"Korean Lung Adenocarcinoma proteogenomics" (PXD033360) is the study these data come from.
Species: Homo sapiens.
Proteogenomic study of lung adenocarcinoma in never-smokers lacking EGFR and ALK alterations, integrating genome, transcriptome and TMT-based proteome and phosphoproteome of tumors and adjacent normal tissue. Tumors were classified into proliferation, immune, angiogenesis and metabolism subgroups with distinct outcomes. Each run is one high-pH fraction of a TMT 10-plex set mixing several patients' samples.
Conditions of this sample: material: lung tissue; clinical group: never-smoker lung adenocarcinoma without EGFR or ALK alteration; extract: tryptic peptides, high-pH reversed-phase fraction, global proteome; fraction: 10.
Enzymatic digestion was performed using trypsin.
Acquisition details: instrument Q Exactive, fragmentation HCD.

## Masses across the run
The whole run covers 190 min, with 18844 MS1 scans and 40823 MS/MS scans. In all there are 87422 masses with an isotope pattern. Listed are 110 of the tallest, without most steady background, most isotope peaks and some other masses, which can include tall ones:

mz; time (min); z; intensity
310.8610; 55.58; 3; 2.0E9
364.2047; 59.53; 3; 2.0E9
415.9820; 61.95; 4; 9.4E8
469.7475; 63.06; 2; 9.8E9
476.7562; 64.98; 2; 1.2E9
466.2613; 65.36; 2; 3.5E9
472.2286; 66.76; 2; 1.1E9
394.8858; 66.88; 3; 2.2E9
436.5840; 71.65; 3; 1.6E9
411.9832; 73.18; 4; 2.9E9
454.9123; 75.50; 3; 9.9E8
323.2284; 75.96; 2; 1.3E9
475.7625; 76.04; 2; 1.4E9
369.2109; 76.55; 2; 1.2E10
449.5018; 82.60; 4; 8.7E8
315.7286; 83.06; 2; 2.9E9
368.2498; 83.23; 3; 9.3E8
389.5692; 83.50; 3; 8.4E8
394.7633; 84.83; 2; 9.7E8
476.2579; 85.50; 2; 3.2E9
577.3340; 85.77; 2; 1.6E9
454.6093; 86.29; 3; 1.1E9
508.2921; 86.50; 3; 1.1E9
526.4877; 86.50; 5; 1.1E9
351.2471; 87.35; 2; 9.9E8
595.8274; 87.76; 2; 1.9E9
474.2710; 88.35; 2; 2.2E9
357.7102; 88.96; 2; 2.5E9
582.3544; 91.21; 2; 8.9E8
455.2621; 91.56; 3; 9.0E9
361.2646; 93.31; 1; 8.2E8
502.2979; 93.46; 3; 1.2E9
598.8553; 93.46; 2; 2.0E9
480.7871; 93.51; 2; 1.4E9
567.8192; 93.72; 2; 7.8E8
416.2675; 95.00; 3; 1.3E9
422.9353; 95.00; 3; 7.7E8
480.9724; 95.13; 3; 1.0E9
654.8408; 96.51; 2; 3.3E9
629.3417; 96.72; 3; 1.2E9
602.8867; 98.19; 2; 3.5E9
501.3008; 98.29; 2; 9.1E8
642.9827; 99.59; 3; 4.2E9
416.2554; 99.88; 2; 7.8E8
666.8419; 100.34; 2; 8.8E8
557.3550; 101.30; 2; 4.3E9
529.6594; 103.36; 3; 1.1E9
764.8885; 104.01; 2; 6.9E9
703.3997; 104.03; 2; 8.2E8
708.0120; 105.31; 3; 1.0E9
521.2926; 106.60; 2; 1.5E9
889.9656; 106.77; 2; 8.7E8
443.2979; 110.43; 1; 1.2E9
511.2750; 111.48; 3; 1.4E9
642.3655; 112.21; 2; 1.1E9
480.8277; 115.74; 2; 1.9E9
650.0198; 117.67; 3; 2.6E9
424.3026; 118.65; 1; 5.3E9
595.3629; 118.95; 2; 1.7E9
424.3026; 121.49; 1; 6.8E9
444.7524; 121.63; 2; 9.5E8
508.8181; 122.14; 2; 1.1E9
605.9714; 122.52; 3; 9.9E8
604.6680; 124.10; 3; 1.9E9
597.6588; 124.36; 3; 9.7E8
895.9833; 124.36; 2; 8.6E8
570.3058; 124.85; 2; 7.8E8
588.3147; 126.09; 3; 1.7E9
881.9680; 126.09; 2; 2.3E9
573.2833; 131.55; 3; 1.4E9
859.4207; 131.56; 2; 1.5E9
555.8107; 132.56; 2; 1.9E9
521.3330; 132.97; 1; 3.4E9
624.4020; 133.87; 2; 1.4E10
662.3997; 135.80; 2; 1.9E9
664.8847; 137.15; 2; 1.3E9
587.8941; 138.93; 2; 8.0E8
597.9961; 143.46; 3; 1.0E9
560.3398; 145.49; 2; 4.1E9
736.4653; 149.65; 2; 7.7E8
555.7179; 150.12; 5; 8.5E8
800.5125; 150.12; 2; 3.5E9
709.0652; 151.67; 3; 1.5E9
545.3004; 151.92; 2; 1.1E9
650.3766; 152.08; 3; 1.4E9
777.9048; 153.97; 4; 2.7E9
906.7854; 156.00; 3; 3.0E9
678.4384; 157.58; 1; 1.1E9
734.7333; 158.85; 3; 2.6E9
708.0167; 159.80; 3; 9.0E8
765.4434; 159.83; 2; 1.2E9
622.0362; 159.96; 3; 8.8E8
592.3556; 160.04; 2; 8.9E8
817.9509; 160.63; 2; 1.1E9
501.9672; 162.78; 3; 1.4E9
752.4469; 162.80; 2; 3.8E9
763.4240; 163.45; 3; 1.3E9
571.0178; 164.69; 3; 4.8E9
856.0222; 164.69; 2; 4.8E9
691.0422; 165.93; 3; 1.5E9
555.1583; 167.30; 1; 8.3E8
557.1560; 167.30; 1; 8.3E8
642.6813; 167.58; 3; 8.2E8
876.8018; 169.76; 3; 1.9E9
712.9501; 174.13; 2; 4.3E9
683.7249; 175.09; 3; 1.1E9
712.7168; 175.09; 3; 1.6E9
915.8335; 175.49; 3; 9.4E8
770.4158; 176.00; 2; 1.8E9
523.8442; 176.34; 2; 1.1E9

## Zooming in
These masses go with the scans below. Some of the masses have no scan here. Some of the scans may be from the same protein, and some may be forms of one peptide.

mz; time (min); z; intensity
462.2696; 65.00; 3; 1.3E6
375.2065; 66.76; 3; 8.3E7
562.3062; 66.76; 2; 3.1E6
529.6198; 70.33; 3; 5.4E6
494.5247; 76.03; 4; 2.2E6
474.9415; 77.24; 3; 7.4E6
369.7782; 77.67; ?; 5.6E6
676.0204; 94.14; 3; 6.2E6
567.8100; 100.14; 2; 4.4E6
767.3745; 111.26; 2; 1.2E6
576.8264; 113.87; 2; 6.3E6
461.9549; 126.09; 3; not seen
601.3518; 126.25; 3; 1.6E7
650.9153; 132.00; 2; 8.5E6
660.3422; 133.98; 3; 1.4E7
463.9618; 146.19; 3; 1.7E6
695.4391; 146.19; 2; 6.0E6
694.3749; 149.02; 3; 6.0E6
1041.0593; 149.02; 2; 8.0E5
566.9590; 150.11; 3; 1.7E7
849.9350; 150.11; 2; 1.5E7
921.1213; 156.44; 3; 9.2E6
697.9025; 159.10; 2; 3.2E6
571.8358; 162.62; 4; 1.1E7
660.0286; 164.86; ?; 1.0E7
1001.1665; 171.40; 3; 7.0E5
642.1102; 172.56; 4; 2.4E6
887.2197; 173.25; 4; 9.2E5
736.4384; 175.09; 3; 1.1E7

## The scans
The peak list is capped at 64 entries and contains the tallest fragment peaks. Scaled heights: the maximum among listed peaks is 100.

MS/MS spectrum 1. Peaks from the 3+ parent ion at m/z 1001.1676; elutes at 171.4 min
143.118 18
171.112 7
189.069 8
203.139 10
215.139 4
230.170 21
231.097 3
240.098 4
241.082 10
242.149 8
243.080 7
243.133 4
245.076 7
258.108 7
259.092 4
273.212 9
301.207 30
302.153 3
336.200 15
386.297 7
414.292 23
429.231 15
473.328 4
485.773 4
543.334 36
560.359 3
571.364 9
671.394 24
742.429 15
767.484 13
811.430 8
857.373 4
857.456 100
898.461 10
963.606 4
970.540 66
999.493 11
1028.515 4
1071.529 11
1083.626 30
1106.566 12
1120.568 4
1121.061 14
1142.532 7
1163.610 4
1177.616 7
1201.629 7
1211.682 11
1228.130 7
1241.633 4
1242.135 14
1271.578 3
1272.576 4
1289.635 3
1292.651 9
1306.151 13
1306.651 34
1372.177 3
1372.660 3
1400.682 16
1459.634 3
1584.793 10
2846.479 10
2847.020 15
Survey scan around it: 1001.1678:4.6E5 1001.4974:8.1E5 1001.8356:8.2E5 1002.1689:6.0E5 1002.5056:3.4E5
Suggested sequence: [TMT6plex]-AIEQADLLQEEDESPRSVLEEMGLA [99%]
Protein: AP-1 complex subunit sigma-1A (AP1S1, P61966)
What each peak is: [(143.118, "int GL-CO"), (171.112, "int GL"), (189.069, "int MG"), (203.139, "y2"), (215.139, "int IE-CO"), (230.170, "tag ion"), (231.097, "int EE-CO"), (240.098, "int EQ-H2O"), (241.082, "int EE-H2O"), (242.149, "y3-H2O"), (243.133, "int IE"), (245.076, "int ED"), (258.108, "int EQ"), (259.092, "int EE"), (273.212, "a1"), (301.207, "b1"), (302.153, "int MGL"), (386.297, "a2"), (414.292, "b2"), (543.334, "b3"), (671.394, "b4"), (742.429, "b5"), (857.456, "b6"), (970.540, "b7"), (1083.626, "b8"), (1120.568, "b18++"), (1201.629, "y11"), (1211.682, "b9"), (1241.633, "b20++"), (1306.151, "b21++"), (1306.651, "b21++ 13C"), (1400.682, "y13-NH3"), (1584.793, "b12")]

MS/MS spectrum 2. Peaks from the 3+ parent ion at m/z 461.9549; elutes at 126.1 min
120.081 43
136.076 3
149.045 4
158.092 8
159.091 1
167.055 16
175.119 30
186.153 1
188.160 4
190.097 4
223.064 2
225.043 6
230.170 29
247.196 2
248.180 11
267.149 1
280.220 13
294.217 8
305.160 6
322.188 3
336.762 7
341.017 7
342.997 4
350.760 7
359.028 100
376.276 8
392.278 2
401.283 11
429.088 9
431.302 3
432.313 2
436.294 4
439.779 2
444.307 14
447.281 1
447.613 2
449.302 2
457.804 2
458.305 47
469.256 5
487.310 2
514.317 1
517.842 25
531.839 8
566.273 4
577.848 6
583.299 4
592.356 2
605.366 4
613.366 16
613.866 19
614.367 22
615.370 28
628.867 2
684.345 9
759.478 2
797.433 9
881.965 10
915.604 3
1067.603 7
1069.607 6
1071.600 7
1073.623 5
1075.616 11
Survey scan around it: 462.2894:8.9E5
Suggested sequence: [TMT6plex]-K[TMT6plex]ITNFFR [99%]
Protein: Caspase-3 (CASP3, P42574)
What each peak is: [(120.081, "imm(F)"), (158.092, "y1-NH3"), (175.119, "y1"), (230.170, "tag ion"), (294.217, "b1++"), (305.160, "y2-NH3"), (322.188, "y2"), (350.760, "b2++"), (392.278, "b3-H2O++"), (401.283, "b3++"), (449.302, "b4-H2O++"), (458.305, "b4++"), (469.256, "y3"), (531.839, "b5++"), (566.273, "y4-NH3"), (583.299, "y4"), (684.345, "y5"), (797.433, "y6"), (915.604, "b4")]

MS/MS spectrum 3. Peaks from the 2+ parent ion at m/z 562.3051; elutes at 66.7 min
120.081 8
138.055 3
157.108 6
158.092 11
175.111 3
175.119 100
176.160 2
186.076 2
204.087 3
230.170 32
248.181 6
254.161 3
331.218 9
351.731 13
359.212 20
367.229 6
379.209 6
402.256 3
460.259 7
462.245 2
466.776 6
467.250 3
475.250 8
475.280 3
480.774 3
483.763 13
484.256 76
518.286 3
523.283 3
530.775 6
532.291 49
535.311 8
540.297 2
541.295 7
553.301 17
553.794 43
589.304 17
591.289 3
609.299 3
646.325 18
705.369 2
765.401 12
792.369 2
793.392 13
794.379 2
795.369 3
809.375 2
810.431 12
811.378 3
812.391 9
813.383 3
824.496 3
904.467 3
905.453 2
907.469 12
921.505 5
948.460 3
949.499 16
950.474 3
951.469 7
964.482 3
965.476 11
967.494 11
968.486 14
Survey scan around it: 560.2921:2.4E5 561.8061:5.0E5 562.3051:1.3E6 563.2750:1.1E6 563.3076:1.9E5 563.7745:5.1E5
Suggested sequence: [TMT6plex]-ETEGFRR [95%]
Protein: Procollagen-lysine,2-oxoglutarate 5-dioxygenase 1 (PLOD1, Q02809)
What each peak is: [(120.081, "imm(F)"), (157.108, "y1-H2O"), (158.092, "y1-NH3"), (175.119, "y1"), (230.170, "tag ion"), (331.218, "y2"), (359.212, "b1"), (460.259, "b2"), (475.250, "b6++"), (518.286, "y4-NH3"), (535.311, "y4"), (553.301, "precursor-H2O++"), (553.794, "precursor-NH3++"), (589.304, "b3"), (646.325, "b4"), (765.401, "y6"), (793.392, "b5"), (921.505, "a6"), (949.499, "b6")]

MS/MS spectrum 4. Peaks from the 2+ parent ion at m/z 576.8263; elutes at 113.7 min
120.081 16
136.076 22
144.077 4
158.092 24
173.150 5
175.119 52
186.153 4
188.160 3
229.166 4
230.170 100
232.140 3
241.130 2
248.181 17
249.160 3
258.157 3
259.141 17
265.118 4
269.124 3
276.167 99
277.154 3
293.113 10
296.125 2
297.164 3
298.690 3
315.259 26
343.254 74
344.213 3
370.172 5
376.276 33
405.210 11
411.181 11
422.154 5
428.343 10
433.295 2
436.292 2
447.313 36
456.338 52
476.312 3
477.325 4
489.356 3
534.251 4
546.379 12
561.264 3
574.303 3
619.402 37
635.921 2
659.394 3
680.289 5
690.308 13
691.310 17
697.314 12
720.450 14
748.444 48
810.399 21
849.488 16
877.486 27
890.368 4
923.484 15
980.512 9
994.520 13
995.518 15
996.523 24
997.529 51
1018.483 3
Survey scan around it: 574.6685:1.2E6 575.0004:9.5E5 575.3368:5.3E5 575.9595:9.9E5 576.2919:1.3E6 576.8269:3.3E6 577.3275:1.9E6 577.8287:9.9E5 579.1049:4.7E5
Suggested sequence: [TMT6plex]-LIYEETR [99%]
Protein: Histone H4 (H4C1, P62805) (or a close relative)
What each peak is: [(136.076, "imm(Y)"), (158.092, "y1-NH3"), (175.119, "y1"), (230.170, "tag ion"), (249.160, "int IY-CO"), (258.157, "y2-H2O"), (259.141, "y2-NH3"), (265.118, "int YE-CO"), (276.167, "y2"), (277.154, "int IY"), (293.113, "int YE"), (315.259, "a1"), (343.254, "b1"), (405.210, "y3"), (422.154, "int YEE"), (428.343, "a2"), (456.338, "b2"), (534.251, "y4"), (619.402, "b3"), (680.289, "y5-NH3"), (697.314, "y5"), (720.450, "a4"), (748.444, "b4"), (810.399, "y6"), (849.488, "a5"), (877.486, "b5")]

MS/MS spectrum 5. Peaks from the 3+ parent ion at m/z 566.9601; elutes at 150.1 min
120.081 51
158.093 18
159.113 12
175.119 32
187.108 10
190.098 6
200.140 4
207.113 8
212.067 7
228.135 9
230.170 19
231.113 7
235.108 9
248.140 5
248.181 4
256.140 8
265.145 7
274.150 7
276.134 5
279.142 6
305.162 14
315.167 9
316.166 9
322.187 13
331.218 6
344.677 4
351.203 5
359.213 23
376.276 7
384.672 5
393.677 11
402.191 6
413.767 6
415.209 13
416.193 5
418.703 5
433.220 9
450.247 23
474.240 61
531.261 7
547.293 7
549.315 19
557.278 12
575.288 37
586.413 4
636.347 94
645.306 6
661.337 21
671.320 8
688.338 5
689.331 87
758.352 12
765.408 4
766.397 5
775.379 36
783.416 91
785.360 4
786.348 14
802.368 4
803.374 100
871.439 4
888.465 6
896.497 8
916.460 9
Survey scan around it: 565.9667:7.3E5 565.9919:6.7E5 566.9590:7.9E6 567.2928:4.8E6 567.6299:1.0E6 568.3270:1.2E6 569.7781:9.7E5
Suggested sequence: [TMT6plex]-EDTNNLFSVQFR [99%]
Protein: Presequence protease, mitochondrial (PITRM1, Q5JRX3)
What each peak is: [(120.081, "imm(F)"), (158.093, "y1-NH3"), (159.113, "int SV-CO"), (175.119, "y1"), (187.108, "int SV"), (200.140, "int NL-CO"), (207.113, "int FS-CO"), (228.135, "int NL"), (230.170, "tag ion"), (235.108, "int FS"), (248.140, "int QF-CO"), (276.134, "int QF"), (305.162, "y2-NH3"), (315.167, "int SVQ"), (322.187, "y2"), (331.218, "a1"), (359.213, "b1"), (433.220, "y3-NH3"), (450.247, "y3"), (474.240, "b2"), (547.293, "a3"), (549.315, "y4"), (557.278, "b3-H2O"), (575.288, "b3"), (636.347, "y5"), (661.337, "a4"), (671.320, "b4-H2O"), (689.331, "b4"), (765.408, "y6-H2O"), (775.379, "a5"), (783.416, "y6"), (785.360, "b5-H2O"), (786.348, "b5-NH3"), (803.374, "b5"), (888.465, "a6"), (896.497, "y7"), (916.460, "b6")]

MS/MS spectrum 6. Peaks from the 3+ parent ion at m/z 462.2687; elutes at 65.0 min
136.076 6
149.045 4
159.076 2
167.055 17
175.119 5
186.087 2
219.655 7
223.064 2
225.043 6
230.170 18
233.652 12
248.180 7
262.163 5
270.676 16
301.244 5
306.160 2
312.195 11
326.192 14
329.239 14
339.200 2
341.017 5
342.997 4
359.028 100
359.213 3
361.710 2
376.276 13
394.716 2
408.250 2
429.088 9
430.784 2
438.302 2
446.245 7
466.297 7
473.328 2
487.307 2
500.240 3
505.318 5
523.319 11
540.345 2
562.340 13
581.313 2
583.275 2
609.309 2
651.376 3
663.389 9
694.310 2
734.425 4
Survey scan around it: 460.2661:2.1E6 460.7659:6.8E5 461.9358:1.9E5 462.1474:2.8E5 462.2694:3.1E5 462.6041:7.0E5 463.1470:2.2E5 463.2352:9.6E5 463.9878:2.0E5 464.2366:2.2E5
Suggested sequence: [TMT6plex]-VHGQATGEK[TMT6plex] [99%]
Protein: Leucine--tRNA ligase, mitochondrial (LARS2, Q15031)
What each peak is: [(230.170, "tag ion"), (233.652, "b2++"), (262.163, "b3++"), (301.244, "a1"), (326.192, "b4++"), (329.239, "b1"), (361.710, "b5++"), (376.276, "y1"), (438.302, "a2"), (466.297, "b2"), (487.307, "y2-H2O"), (505.318, "y2"), (523.319, "b3"), (562.340, "y3"), (651.376, "b4"), (663.389, "y4"), (734.425, "y5")]

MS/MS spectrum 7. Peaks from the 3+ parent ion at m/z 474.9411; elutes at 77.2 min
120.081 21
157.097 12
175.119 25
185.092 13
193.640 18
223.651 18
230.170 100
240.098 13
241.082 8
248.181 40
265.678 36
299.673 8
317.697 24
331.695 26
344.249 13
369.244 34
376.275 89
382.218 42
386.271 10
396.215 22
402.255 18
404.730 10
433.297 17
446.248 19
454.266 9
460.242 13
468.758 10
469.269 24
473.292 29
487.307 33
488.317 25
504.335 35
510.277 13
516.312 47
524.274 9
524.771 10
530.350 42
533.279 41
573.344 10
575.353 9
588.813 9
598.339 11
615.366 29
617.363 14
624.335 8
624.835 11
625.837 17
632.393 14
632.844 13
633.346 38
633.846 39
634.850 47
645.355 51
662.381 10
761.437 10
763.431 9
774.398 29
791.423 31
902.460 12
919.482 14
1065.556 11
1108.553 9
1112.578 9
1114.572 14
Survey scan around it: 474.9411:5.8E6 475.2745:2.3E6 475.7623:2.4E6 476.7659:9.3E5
Suggested sequence: [TMT6plex]-RFEEQQK[TMT6plex] [98%]
Protein: Zinc finger CCHC domain-containing protein 8 (ZCCHC8, Q6NZY4)
What each peak is: [(120.081, "imm(F)"), (193.640, "b1++"), (230.170, "tag ion"), (331.695, "b3++"), (376.275, "y1"), (386.271, "b1"), (396.215, "b4++"), (460.242, "b5++"), (469.269, "precursor-NH3+++"), (487.307, "y2-NH3"), (504.335, "y2"), (516.312, "b2-NH3"), (524.274, "b6++"), (524.771, "b6++ 13C"), (615.366, "y3-NH3"), (632.393, "y3"), (645.355, "b3-NH3"), (662.381, "b3"), (761.437, "y4"), (763.431, "a4"), (774.398, "b4-NH3"), (791.423, "b4"), (902.460, "b5-NH3"), (919.482, "b5")]

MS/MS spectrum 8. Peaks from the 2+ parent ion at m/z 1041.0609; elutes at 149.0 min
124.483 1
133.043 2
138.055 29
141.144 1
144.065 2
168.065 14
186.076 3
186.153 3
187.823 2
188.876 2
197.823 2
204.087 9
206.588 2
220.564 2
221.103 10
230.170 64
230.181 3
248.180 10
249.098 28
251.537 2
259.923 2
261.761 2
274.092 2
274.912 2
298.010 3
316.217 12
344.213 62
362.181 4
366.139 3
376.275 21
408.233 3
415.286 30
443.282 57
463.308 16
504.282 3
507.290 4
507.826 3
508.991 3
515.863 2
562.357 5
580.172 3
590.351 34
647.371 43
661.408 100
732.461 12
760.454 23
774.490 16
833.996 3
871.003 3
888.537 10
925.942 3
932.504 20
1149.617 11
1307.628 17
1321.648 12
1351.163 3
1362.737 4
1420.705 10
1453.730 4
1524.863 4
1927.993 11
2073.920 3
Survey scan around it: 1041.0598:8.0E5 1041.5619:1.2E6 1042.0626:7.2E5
Suggested sequence: [TMT6plex]-NVFGIGDC[Carbamidomethyl]TNLPTSK[TMT6plex] [99%]
Protein: Sulfide:quinone oxidoreductase, mitochondrial (SQOR, Q9Y6N5)
What each peak is: [(133.043, "imm(C(cam))"), (230.170, "tag ion"), (316.217, "a1"), (344.213, "b1"), (376.275, "y1"), (415.286, "a2"), (443.282, "b2"), (463.308, "y2"), (562.357, "a3"), (590.351, "b3"), (647.371, "b4"), (661.408, "y4"), (732.461, "a5"), (760.454, "b5"), (774.490, "y5"), (888.537, "y6"), (932.504, "b7"), (1149.617, "y8"), (1307.628, "b10"), (1321.648, "y10"), (1420.705, "b11")]

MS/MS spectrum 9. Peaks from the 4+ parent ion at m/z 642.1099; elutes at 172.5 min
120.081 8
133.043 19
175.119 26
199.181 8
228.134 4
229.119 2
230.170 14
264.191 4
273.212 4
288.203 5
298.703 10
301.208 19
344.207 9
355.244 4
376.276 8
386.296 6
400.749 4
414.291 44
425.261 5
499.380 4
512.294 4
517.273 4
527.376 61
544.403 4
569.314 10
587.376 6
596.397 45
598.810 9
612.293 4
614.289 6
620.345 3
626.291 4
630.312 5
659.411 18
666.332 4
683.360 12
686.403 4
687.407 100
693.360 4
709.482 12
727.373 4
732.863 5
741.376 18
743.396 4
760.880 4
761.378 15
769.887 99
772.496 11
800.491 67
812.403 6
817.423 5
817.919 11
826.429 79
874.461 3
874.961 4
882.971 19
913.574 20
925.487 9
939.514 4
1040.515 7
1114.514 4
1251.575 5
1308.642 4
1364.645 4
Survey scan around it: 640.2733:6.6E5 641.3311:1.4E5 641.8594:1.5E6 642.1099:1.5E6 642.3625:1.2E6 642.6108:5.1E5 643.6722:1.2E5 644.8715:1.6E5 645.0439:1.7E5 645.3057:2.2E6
Suggested sequence: [TMT6plex]-AILC[Carbamidomethyl]LLLGGVERDLENGSHIR at M+1 [99%]
Protein: DNA replication licensing factor MCM3 (MCM3, P25205)
What each peak is: [(133.043, "imm(C(cam))"), (175.119, "y1"), (228.134, "int LGG"), (229.119, "int VE"), (230.170, "tag ion"), (273.212, "a1"), (288.203, "y2"), (301.208, "b1"), (386.296, "a2"), (414.291, "b2"), (425.261, "y3"), (499.380, "a3"), (512.294, "y4"), (527.376, "b3"), (569.314, "y5"), (598.810, "y10++"), (659.411, "a4"), (666.332, "y6-NH3"), (683.360, "y6"), (687.407, "b4"), (732.863, "y13-NH3++"), (741.376, "y13++"), (760.880, "y14-H2O++"), (761.378, "y14-NH3++"), (769.887, "y14++"), (772.496, "a5"), (800.491, "b5"), (812.403, "y7"), (817.423, "y15-H2O++"), (817.919, "y15-NH3++"), (826.429, "y15++"), (874.461, "y16-NH3++"), (874.961, "y16-NH3++ 13C"), (882.971, "y16++"), (913.574, "b6"), (925.487, "y8"), (939.514, "y17++"), (1040.515, "y9")]

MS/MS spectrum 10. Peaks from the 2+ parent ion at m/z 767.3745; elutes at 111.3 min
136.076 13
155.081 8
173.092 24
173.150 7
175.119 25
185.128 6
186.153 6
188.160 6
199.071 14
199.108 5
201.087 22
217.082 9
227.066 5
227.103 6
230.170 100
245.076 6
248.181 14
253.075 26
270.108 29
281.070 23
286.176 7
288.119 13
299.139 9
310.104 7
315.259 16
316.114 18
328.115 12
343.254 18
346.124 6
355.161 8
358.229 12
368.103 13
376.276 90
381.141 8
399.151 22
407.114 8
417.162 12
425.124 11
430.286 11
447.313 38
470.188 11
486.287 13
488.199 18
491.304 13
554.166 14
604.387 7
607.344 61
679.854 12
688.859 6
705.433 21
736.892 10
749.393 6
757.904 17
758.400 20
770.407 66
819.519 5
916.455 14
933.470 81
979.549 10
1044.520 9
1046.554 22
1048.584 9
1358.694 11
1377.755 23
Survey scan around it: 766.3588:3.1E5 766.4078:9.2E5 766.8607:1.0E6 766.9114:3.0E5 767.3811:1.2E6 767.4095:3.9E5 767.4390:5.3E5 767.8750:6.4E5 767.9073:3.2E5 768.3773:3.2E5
Suggested sequence: AEDTALYYC[Carbamidomethyl]AK[TMT6plex] [99%]
Protein: Immunoglobulin heavy variable 3-43D (IGHV3-43D, P0DP04) (or a close relative)
What each peak is: [(136.076, "imm(Y)"), (173.092, "a2"), (185.128, "int AL"), (199.071, "int DT-H2O"), (201.087, "b2"), (217.082, "int DT"), (227.066, "int ED-H2O"), (230.170, "tag ion"), (245.076, "int ED"), (286.176, "int TAL"), (288.119, "a3"), (316.114, "b3"), (328.115, "int EDT-H2O"), (346.124, "int EDT"), (376.276, "y1"), (399.151, "b4-H2O"), (417.162, "b4"), (430.286, "y2-NH3"), (447.313, "y2"), (470.188, "b5-H2O"), (488.199, "b5"), (607.344, "y3"), (770.407, "y4"), (933.470, "y5"), (1046.554, "y6")]

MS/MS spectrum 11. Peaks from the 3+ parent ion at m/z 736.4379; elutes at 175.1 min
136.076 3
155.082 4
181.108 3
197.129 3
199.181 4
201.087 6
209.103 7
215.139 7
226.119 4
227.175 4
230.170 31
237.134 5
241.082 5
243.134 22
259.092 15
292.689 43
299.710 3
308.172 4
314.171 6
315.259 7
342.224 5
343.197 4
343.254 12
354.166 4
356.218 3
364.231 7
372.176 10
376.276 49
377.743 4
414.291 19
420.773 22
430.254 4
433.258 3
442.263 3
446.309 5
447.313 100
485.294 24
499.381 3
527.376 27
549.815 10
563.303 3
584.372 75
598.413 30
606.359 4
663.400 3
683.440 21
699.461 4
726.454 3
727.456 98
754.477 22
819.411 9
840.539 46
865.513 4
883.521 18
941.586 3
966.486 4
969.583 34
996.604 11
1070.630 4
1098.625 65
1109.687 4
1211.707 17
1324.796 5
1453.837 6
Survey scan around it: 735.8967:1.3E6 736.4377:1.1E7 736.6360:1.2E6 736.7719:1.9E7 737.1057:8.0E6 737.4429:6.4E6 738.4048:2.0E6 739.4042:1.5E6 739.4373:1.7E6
Suggested sequence: [TMT6plex]-LALAELEELLEAVHAK[TMT6plex] [99%]
Protein: KICSTOR complex protein SZT2 (SZT2, Q5T011)
What each peak is: [(181.108, "int HA-CO"), (199.181, "int LL-CO"), (201.087, "int AE"), (209.103, "int HA"), (215.139, "int EL-CO"), (227.175, "int LL"), (230.170, "tag ion"), (237.134, "int VH"), (241.082, "int EE-H2O"), (243.134, "int EL"), (259.092, "int EE"), (292.689, "y3++"), (308.172, "int AVH"), (314.171, "int LAE"), (315.259, "a1"), (342.224, "y4++"), (343.254, "b1"), (354.166, "int ELE-H2O"), (356.218, "int ELL"), (372.176, "int ELE"), (376.276, "y1"), (377.743, "y5++"), (414.291, "b2"), (433.258, "y6-H2O++"), (442.263, "y6++"), (447.313, "y2"), (499.381, "a3"), (527.376, "b3"), (584.372, "y3"), (598.413, "b4"), (683.440, "y4"), (699.461, "a5"), (727.456, "b5"), (754.477, "y5"), (840.539, "b6"), (865.513, "y6-H2O"), (883.521, "y6"), (941.586, "a7"), (969.583, "b7"), (996.604, "y7"), (1070.630, "a8"), (1098.625, "b8"), (1109.687, "y8"), (1211.707, "b9"), (1324.796, "b10"), (1453.837, "b11")]

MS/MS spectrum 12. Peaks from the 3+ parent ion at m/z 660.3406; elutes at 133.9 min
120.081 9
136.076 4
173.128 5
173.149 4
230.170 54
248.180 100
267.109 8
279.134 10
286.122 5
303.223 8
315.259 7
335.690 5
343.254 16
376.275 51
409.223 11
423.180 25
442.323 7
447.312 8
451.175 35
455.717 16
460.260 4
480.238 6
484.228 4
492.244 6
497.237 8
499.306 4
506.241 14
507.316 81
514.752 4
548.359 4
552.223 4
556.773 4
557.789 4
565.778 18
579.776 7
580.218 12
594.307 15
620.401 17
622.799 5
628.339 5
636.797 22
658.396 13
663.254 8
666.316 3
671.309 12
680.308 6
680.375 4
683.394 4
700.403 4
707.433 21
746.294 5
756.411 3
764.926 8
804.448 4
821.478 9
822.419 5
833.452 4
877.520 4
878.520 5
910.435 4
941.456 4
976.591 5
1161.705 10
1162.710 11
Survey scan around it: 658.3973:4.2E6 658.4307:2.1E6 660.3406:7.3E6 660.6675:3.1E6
Suggested sequence: unassigned

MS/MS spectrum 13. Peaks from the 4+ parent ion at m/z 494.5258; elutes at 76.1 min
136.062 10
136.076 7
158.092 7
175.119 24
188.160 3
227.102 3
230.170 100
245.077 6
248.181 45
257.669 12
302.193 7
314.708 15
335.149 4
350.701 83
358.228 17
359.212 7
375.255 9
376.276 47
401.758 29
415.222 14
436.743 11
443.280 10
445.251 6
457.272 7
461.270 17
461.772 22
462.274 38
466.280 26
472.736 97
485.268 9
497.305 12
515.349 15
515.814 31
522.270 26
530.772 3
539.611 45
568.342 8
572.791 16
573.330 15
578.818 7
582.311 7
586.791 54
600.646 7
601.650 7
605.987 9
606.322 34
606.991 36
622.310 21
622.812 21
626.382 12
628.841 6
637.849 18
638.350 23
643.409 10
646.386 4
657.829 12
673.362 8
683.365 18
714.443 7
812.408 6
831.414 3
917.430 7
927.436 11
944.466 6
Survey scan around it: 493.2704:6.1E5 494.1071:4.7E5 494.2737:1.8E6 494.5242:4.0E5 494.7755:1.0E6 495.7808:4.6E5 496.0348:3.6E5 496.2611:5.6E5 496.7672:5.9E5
Suggested sequence: [TMT6plex]-QRADEDVEAAQRK[TMT6plex] at M+1 [99%]
Protein: Differentially expressed in FDCP 6 homolog (DEF6, Q9H4E7)
What each peak is: [(230.170, "tag ion"), (245.077, "int DE"), (257.669, "b2++"), (350.701, "b4++"), (358.228, "b1"), (376.276, "y1"), (401.758, "y5++"), (415.222, "b5++"), (457.272, "y6-H2O++"), (466.280, "y6++"), (472.736, "b6++"), (497.305, "b2-NH3"), (515.349, "y2-NH3"), (515.814, "y7++"), (522.270, "b7++"), (568.342, "b3-NH3"), (573.330, "y8++"), (586.791, "b8++"), (622.310, "b9++"), (622.812, "b9++ 13C"), (628.841, "y9-H2O++"), (637.849, "y9++"), (638.350, "y9++ 13C"), (643.409, "y3-NH3"), (657.829, "b10++"), (683.365, "b4-NH3"), (714.443, "y4-NH3"), (812.408, "b5-NH3"), (927.436, "b6-NH3"), (944.466, "b6")]

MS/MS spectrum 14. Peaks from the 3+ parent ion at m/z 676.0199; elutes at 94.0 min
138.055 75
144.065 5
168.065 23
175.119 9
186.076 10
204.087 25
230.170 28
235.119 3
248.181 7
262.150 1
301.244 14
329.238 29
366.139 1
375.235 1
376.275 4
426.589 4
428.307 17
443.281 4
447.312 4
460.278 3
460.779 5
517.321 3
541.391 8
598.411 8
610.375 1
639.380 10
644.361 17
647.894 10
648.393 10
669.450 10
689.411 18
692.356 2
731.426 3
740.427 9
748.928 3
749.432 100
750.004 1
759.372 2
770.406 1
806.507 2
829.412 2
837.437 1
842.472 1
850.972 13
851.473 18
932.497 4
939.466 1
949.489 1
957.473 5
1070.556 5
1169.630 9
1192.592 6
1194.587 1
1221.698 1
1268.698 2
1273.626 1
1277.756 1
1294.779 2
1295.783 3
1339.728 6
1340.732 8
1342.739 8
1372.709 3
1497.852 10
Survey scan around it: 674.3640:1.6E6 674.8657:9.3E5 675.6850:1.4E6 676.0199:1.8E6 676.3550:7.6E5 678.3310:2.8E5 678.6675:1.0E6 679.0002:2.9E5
Suggested sequence: [TMT6plex]-VVLGAHN[Glycan:HexNAc2Hex2]LSR at M+1 [90%]
Protein: Neutrophil elastase (ELANE, P08246)
What each peak is: [(138.055, "HexNAc fragment"), (144.065, "HexNAc fragment"), (168.065, "HexNAc-2H2O"), (175.119, "y1"), (186.076, "HexNAc-H2O"), (204.087, "HexNAc"), (230.170, "tag ion"), (262.150, "y2"), (301.244, "a1"), (329.238, "b1"), (366.139, "HexHexNAc"), (375.235, "y3"), (428.307, "b2"), (460.779, "b7++"), (517.321, "b8++"), (541.391, "b3"), (598.411, "b4"), (647.894, "Y0++"), (648.393, "Y0++ 13C"), (669.450, "b5"), (749.432, "Y1++"), (806.507, "b6"), (850.972, "Y2++"), (851.473, "Y2++ 13C"), (1294.779, "Y0"), (1295.783, "Y0 13C"), (1497.852, "Y1")]

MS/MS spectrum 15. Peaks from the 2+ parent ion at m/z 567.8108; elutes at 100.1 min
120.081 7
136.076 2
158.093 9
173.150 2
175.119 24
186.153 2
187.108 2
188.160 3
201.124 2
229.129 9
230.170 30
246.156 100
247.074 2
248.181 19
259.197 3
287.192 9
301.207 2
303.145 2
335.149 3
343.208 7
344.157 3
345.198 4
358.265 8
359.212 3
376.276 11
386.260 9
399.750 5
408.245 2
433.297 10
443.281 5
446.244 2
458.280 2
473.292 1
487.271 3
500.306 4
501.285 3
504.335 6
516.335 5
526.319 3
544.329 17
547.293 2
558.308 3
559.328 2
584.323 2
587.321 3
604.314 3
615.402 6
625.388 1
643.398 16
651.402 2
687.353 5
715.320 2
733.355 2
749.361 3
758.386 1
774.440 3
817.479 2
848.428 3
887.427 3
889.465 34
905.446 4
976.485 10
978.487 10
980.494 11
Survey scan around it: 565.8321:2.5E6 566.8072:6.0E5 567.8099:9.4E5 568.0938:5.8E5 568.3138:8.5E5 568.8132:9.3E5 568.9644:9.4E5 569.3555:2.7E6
Suggested sequence: [TMT6plex]-GVGTVMDAR [99%]
Protein: Glucosamine-6-phosphate deaminase 1 (GNPDA1, P46926) (or a close relative)
What each peak is: [(158.093, "y1-NH3"), (175.119, "y1"), (201.124, "int TV"), (229.129, "y2-NH3"), (230.170, "tag ion"), (246.156, "y2"), (247.074, "int MD"), (259.197, "a1"), (287.192, "b1"), (344.157, "y3-NH3"), (358.265, "a2"), (386.260, "b2"), (443.281, "b3"), (516.335, "a4"), (526.319, "b4-H2O"), (544.329, "b4"), (615.402, "a5"), (625.388, "b5-H2O"), (643.398, "b5"), (749.361, "y7"), (774.440, "b6"), (848.428, "y8"), (889.465, "b7")]

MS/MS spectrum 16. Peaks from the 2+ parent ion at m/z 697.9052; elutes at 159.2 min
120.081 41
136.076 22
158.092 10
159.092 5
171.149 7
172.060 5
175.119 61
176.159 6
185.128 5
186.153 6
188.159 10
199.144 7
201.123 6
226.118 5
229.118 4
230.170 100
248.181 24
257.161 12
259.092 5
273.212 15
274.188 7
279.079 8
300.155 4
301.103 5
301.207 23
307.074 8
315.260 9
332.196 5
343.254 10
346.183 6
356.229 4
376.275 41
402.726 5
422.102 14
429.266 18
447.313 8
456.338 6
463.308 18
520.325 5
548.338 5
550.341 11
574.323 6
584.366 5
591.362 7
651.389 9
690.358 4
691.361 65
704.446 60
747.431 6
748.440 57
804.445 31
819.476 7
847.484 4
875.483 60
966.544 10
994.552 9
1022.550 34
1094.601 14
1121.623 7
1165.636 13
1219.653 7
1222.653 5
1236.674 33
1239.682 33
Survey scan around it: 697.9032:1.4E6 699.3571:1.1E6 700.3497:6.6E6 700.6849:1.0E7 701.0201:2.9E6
Suggested sequence: [TMT6plex]-AQFDLAFVVR [99%]
Protein: Procollagen-lysine,2-oxoglutarate 5-dioxygenase 1 (PLOD1, Q02809)
What each peak is: [(120.081, "imm(F)"), (158.092, "y1-NH3"), (171.149, "int VV-CO"), (175.119, "y1"), (185.128, "int LA"), (199.144, "int VV"), (201.123, "int DL-CO"), (229.118, "int DL"), (230.170, "tag ion"), (257.161, "y2-NH3"), (273.212, "a1"), (274.188, "y2"), (300.155, "int DLA"), (301.207, "b1"), (332.196, "int LAF"), (356.229, "y3-NH3"), (429.266, "b2"), (520.325, "y4"), (548.338, "a3"), (591.362, "y5"), (691.361, "b4"), (704.446, "y6"), (804.445, "b5"), (819.476, "y7"), (847.484, "a6"), (875.483, "b6"), (966.544, "y8"), (994.552, "a7"), (1022.550, "b7"), (1094.601, "y9"), (1121.623, "b8")]

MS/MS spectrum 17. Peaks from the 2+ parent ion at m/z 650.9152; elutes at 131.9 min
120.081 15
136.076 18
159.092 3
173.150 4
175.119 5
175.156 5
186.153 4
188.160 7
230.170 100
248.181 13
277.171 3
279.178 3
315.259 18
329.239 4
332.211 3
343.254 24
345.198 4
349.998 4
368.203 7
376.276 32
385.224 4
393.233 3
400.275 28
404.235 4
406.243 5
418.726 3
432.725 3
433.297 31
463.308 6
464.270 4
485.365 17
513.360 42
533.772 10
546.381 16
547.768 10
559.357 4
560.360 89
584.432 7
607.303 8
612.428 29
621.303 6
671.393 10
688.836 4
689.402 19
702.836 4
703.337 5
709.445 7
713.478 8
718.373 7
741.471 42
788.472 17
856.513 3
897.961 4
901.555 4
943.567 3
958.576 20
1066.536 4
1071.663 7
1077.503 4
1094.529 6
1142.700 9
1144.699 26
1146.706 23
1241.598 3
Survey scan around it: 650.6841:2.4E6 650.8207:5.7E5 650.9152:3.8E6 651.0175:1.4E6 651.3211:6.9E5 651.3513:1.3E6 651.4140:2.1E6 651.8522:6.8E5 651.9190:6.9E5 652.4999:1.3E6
Suggested sequence: [TMT6plex]-LGLVEPSK[TMT6plex] [99%]
Protein: N-acetyltaurine hydrolase (PTER, Q96BW5)
What each peak is: [(230.170, "tag ion"), (315.259, "a1"), (343.254, "b1"), (376.276, "y1"), (400.275, "b2"), (463.308, "y2"), (485.365, "a3"), (513.360, "b3"), (560.360, "y3"), (584.432, "a4"), (612.428, "b4"), (671.393, "y4-H2O"), (689.402, "y4"), (713.478, "a5"), (741.471, "b5"), (788.472, "y5"), (901.555, "y6"), (958.576, "y7")]

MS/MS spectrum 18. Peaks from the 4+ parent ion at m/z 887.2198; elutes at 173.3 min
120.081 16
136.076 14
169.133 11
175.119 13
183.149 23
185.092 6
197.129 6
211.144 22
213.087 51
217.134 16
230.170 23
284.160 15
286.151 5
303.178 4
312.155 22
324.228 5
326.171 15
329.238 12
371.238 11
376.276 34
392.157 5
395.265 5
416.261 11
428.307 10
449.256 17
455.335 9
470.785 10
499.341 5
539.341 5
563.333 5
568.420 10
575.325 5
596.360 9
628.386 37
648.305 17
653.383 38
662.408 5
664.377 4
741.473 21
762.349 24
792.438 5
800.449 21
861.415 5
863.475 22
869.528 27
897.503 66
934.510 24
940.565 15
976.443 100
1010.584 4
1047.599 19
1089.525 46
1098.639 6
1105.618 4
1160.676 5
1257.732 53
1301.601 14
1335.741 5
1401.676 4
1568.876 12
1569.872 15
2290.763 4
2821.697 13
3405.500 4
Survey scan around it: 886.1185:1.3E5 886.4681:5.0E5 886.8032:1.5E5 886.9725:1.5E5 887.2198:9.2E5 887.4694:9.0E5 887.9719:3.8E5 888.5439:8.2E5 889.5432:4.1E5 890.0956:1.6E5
Suggested sequence: unknown

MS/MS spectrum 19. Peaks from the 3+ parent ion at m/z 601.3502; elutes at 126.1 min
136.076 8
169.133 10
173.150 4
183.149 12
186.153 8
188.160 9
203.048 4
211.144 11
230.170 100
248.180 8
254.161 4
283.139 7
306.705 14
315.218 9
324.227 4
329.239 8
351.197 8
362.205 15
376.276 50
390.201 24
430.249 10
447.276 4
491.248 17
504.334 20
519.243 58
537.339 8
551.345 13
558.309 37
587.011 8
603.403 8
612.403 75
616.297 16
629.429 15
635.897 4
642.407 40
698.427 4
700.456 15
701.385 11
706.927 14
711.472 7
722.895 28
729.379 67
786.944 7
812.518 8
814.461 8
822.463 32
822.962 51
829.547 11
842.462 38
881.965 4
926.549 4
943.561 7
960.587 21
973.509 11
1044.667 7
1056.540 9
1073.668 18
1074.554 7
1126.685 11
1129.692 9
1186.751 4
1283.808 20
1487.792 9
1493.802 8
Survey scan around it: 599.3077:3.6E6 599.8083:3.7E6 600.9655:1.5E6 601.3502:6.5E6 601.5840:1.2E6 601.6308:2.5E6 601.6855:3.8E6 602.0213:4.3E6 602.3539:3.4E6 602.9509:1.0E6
Suggested sequence: [TMT6plex]-C[Carbamidomethyl]EPIIMTVPRK[TMT6plex] [99%]
Protein: Coronin-1C (CORO1C, Q9ULV4) (or a close relative)
What each peak is: [(183.149, "int PI-CO"), (211.144, "int PI"), (230.170, "tag ion"), (254.161, "int PR"), (306.705, "y3-NH3++"), (315.218, "y3++"), (324.227, "int PII"), (362.205, "a1"), (376.276, "y1"), (390.201, "b1"), (491.248, "a2"), (519.243, "b2"), (537.339, "y7++"), (612.403, "y3-NH3"), (616.297, "b3"), (629.429, "y3"), (642.407, "y9++"), (701.385, "a4"), (706.927, "y10++"), (711.472, "y4-NH3"), (729.379, "b4"), (812.518, "y5-NH3"), (829.547, "y5"), (842.462, "b5"), (943.561, "y6-NH3"), (960.587, "y6"), (973.509, "b6"), (1056.540, "b7-H2O"), (1073.668, "y7"), (1074.554, "b7"), (1186.751, "y8"), (1283.808, "y9")]

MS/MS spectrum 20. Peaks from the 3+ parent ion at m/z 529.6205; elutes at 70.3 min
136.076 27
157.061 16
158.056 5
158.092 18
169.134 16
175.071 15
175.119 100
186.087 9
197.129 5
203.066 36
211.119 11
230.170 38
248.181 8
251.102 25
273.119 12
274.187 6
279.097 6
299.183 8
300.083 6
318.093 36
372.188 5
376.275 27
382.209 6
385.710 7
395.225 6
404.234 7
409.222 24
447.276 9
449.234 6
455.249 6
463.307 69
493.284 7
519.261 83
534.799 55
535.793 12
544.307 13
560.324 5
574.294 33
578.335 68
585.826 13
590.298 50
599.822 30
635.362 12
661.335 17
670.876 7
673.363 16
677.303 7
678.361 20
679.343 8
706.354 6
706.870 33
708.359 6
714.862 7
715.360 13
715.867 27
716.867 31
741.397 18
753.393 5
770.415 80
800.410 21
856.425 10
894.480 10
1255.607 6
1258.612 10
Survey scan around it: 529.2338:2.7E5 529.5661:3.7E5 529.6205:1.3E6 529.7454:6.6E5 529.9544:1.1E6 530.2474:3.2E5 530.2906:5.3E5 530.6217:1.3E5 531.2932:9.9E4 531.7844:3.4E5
Suggested sequence: [TMT6plex]-SSDAARPVGQVDR [99%]
Protein: KICSTOR complex protein SZT2 (SZT2, Q5T011)
What each peak is: [(158.092, "y1-NH3"), (169.134, "int PV-CO"), (175.071, "int SD-CO"), (175.119, "y1"), (186.087, "int GQ"), (197.129, "int PV"), (203.066, "int SD"), (230.170, "tag ion"), (273.119, "y2-NH3"), (299.183, "int AAR"), (372.188, "y3-NH3"), (382.209, "int PVGQ"), (385.710, "y7++"), (404.234, "b2"), (409.222, "b6++"), (449.234, "b7-NH3++"), (455.249, "y8-NH3++"), (519.261, "b3"), (534.799, "y10++"), (535.793, "b9++"), (574.294, "y5"), (590.298, "b4"), (599.822, "b10++"), (661.335, "b5"), (673.363, "y6"), (706.870, "b12++"), (753.393, "y7-NH3"), (770.415, "y7"), (800.410, "b6-NH3")]

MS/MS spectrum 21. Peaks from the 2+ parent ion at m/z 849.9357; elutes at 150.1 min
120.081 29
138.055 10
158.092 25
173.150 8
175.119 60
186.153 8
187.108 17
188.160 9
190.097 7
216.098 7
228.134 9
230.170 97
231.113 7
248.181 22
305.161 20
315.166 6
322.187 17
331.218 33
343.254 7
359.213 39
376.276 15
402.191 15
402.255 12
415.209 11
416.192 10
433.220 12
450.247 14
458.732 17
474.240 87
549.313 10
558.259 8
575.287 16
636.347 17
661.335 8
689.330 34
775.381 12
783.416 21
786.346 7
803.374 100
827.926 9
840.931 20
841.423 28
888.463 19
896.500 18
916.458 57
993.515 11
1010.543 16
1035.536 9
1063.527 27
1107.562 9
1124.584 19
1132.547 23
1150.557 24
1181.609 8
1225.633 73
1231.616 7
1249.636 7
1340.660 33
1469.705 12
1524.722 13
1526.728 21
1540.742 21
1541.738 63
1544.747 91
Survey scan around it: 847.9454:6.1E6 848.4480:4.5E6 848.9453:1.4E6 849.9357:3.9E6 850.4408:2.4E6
The same neutral mass as scan 5, at another charge and at about the same time. Shared peaks include that scan's b6, y1, y2, y3, y4, y5, y6 and y7.
Suggested sequence: [TMT6plex]-EDTNNLFSVQFR [99%]
Protein: Presequence protease, mitochondrial (PITRM1, Q5JRX3)
What each peak is: [(120.081, "imm(F)"), (158.092, "y1-NH3"), (175.119, "y1"), (187.108, "int SV"), (216.098, "int TN"), (228.134, "int NL"), (230.170, "tag ion"), (305.161, "y2-NH3"), (315.166, "int SVQ"), (322.187, "y2"), (331.218, "a1"), (359.213, "b1"), (433.220, "y3-NH3"), (450.247, "y3"), (474.240, "b2"), (549.313, "y4"), (575.287, "b3"), (636.347, "y5"), (661.335, "a4"), (689.330, "b4"), (775.381, "a5"), (783.416, "y6"), (786.346, "b5-NH3"), (803.374, "b5"), (840.931, "precursor-H2O++"), (841.423, "precursor-NH3++"), (888.463, "a6"), (896.500, "y7"), (916.458, "b6"), (993.515, "y8-NH3"), (1010.543, "y8"), (1035.536, "a7"), (1063.527, "b7"), (1107.562, "y9-NH3"), (1124.584, "y9"), (1132.547, "b8-H2O"), (1150.557, "b8"), (1225.633, "y10"), (1231.616, "b9-H2O"), (1249.636, "b9"), (1340.660, "y11")]

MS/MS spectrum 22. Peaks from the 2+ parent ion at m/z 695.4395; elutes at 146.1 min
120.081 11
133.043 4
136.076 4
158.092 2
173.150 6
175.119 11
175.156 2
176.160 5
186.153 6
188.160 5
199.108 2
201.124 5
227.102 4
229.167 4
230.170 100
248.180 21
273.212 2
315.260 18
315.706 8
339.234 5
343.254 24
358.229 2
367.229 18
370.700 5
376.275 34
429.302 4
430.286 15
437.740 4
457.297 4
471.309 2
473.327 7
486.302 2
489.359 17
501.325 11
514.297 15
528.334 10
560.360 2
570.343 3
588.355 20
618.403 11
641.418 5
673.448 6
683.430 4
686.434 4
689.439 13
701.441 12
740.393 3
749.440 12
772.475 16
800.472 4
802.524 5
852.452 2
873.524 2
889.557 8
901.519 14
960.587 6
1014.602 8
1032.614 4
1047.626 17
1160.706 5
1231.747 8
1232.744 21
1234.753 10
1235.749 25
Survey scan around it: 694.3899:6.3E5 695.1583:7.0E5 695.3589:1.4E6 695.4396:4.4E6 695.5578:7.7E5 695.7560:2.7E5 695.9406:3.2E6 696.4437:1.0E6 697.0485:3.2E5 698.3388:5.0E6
Suggested sequence: [TMT6plex]-ISASLAELK[TMT6plex] [99%]
Protein: Alpha-1,6-mannosylglycoprotein 6-beta-N-acetylglucosaminyltransferase A (MGAT5, Q09328)
What each peak is: [(201.124, "int SL"), (230.170, "tag ion"), (315.260, "a1"), (343.254, "b1"), (376.275, "y1"), (430.286, "b2"), (473.327, "a3"), (489.359, "y2"), (501.325, "b3"), (560.360, "a4"), (570.343, "b4-H2O"), (588.355, "b4"), (618.403, "y3"), (673.448, "a5"), (683.430, "b5-H2O"), (686.434, "precursor-H2O++"), (689.439, "y4"), (701.441, "b5"), (772.475, "b6"), (802.524, "y5"), (873.524, "a7"), (889.557, "y6"), (901.519, "b7"), (960.587, "y7"), (1014.602, "b8"), (1047.626, "y8")]

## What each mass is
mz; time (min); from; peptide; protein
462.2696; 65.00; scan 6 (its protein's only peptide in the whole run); [TMT6plex]-VHGQATGEK[TMT6plex]; LARS2 (rests on one peptide)
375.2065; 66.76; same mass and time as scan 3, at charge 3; [TMT6plex]-ETEGFRR; PLOD1
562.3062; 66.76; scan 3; [TMT6plex]-ETEGFRR; PLOD1
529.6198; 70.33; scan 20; [TMT6plex]-SSDAARPVGQVDR; SZT2
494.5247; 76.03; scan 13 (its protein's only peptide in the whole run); [TMT6plex]-QRADEDVEAAQRK[TMT6plex] at M+1; DEF6 (rests on one peptide)
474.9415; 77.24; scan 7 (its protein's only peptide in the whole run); [TMT6plex]-RFEEQQK[TMT6plex]; ZCCHC8 (rests on one peptide)
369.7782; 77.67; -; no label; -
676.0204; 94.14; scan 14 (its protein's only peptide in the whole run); [TMT6plex]-VVLGAHN[Glycan:HexNAc2Hex2]LSR at M+1; ELANE (rests on one peptide)
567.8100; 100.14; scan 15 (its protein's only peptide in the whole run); [TMT6plex]-GVGTVMDAR; GNPDA1 (or a close relative) (rests on one peptide)
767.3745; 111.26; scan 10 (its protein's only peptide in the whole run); AEDTALYYC[Carbamidomethyl]AK[TMT6plex]; IGHV3-43D (or a close relative) (rests on one peptide)
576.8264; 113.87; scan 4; [TMT6plex]-LIYEETR; H4C1 (or a close relative)
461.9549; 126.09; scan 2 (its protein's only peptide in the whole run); [TMT6plex]-K[TMT6plex]ITNFFR; CASP3 (rests on one peptide)
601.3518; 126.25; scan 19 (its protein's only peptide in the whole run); [TMT6plex]-C[Carbamidomethyl]EPIIMTVPRK[TMT6plex]; CORO1C (or a close relative) (rests on one peptide)
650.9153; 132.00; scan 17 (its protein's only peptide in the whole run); [TMT6plex]-LGLVEPSK[TMT6plex]; PTER (rests on one peptide)
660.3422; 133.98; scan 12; no label; -
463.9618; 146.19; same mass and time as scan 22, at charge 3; [TMT6plex]-ISASLAELK[TMT6plex]; MGAT5
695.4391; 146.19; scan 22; [TMT6plex]-ISASLAELK[TMT6plex]; MGAT5
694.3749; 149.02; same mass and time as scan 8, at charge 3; [TMT6plex]-NVFGIGDC[Carbamidomethyl]TNLPTSK[TMT6plex]; SQOR
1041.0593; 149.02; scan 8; [TMT6plex]-NVFGIGDC[Carbamidomethyl]TNLPTSK[TMT6plex]; SQOR
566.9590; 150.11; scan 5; [TMT6plex]-EDTNNLFSVQFR; PITRM1
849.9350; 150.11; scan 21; [TMT6plex]-EDTNNLFSVQFR; PITRM1
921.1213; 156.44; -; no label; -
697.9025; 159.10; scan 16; [TMT6plex]-AQFDLAFVVR; PLOD1
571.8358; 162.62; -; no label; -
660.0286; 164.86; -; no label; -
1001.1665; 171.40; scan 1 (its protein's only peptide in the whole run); [TMT6plex]-AIEQADLLQEEDESPRSVLEEMGLA; AP1S1 (rests on one peptide)
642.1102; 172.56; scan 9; [TMT6plex]-AILC[Carbamidomethyl]LLLGGVERDLENGSHIR at M+1; MCM3
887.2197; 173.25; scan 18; no label; -
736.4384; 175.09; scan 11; [TMT6plex]-LALAELEELLEAVHAK[TMT6plex]; SZT2

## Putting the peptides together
- Scans 3 and 16: 2 peptides of Procollagen-lysine,2-oxoglutarate 5-dioxygenase 1 (PLOD1, Q02809). These scans cover residues 37-43 and 635-644 of its 727 residues.
- Scans 11 and 20: 2 peptides of KICSTOR complex protein SZT2 (SZT2, Q5T011). These scans cover residues 2145-2157 and 3299-3314 of its 3432 residues.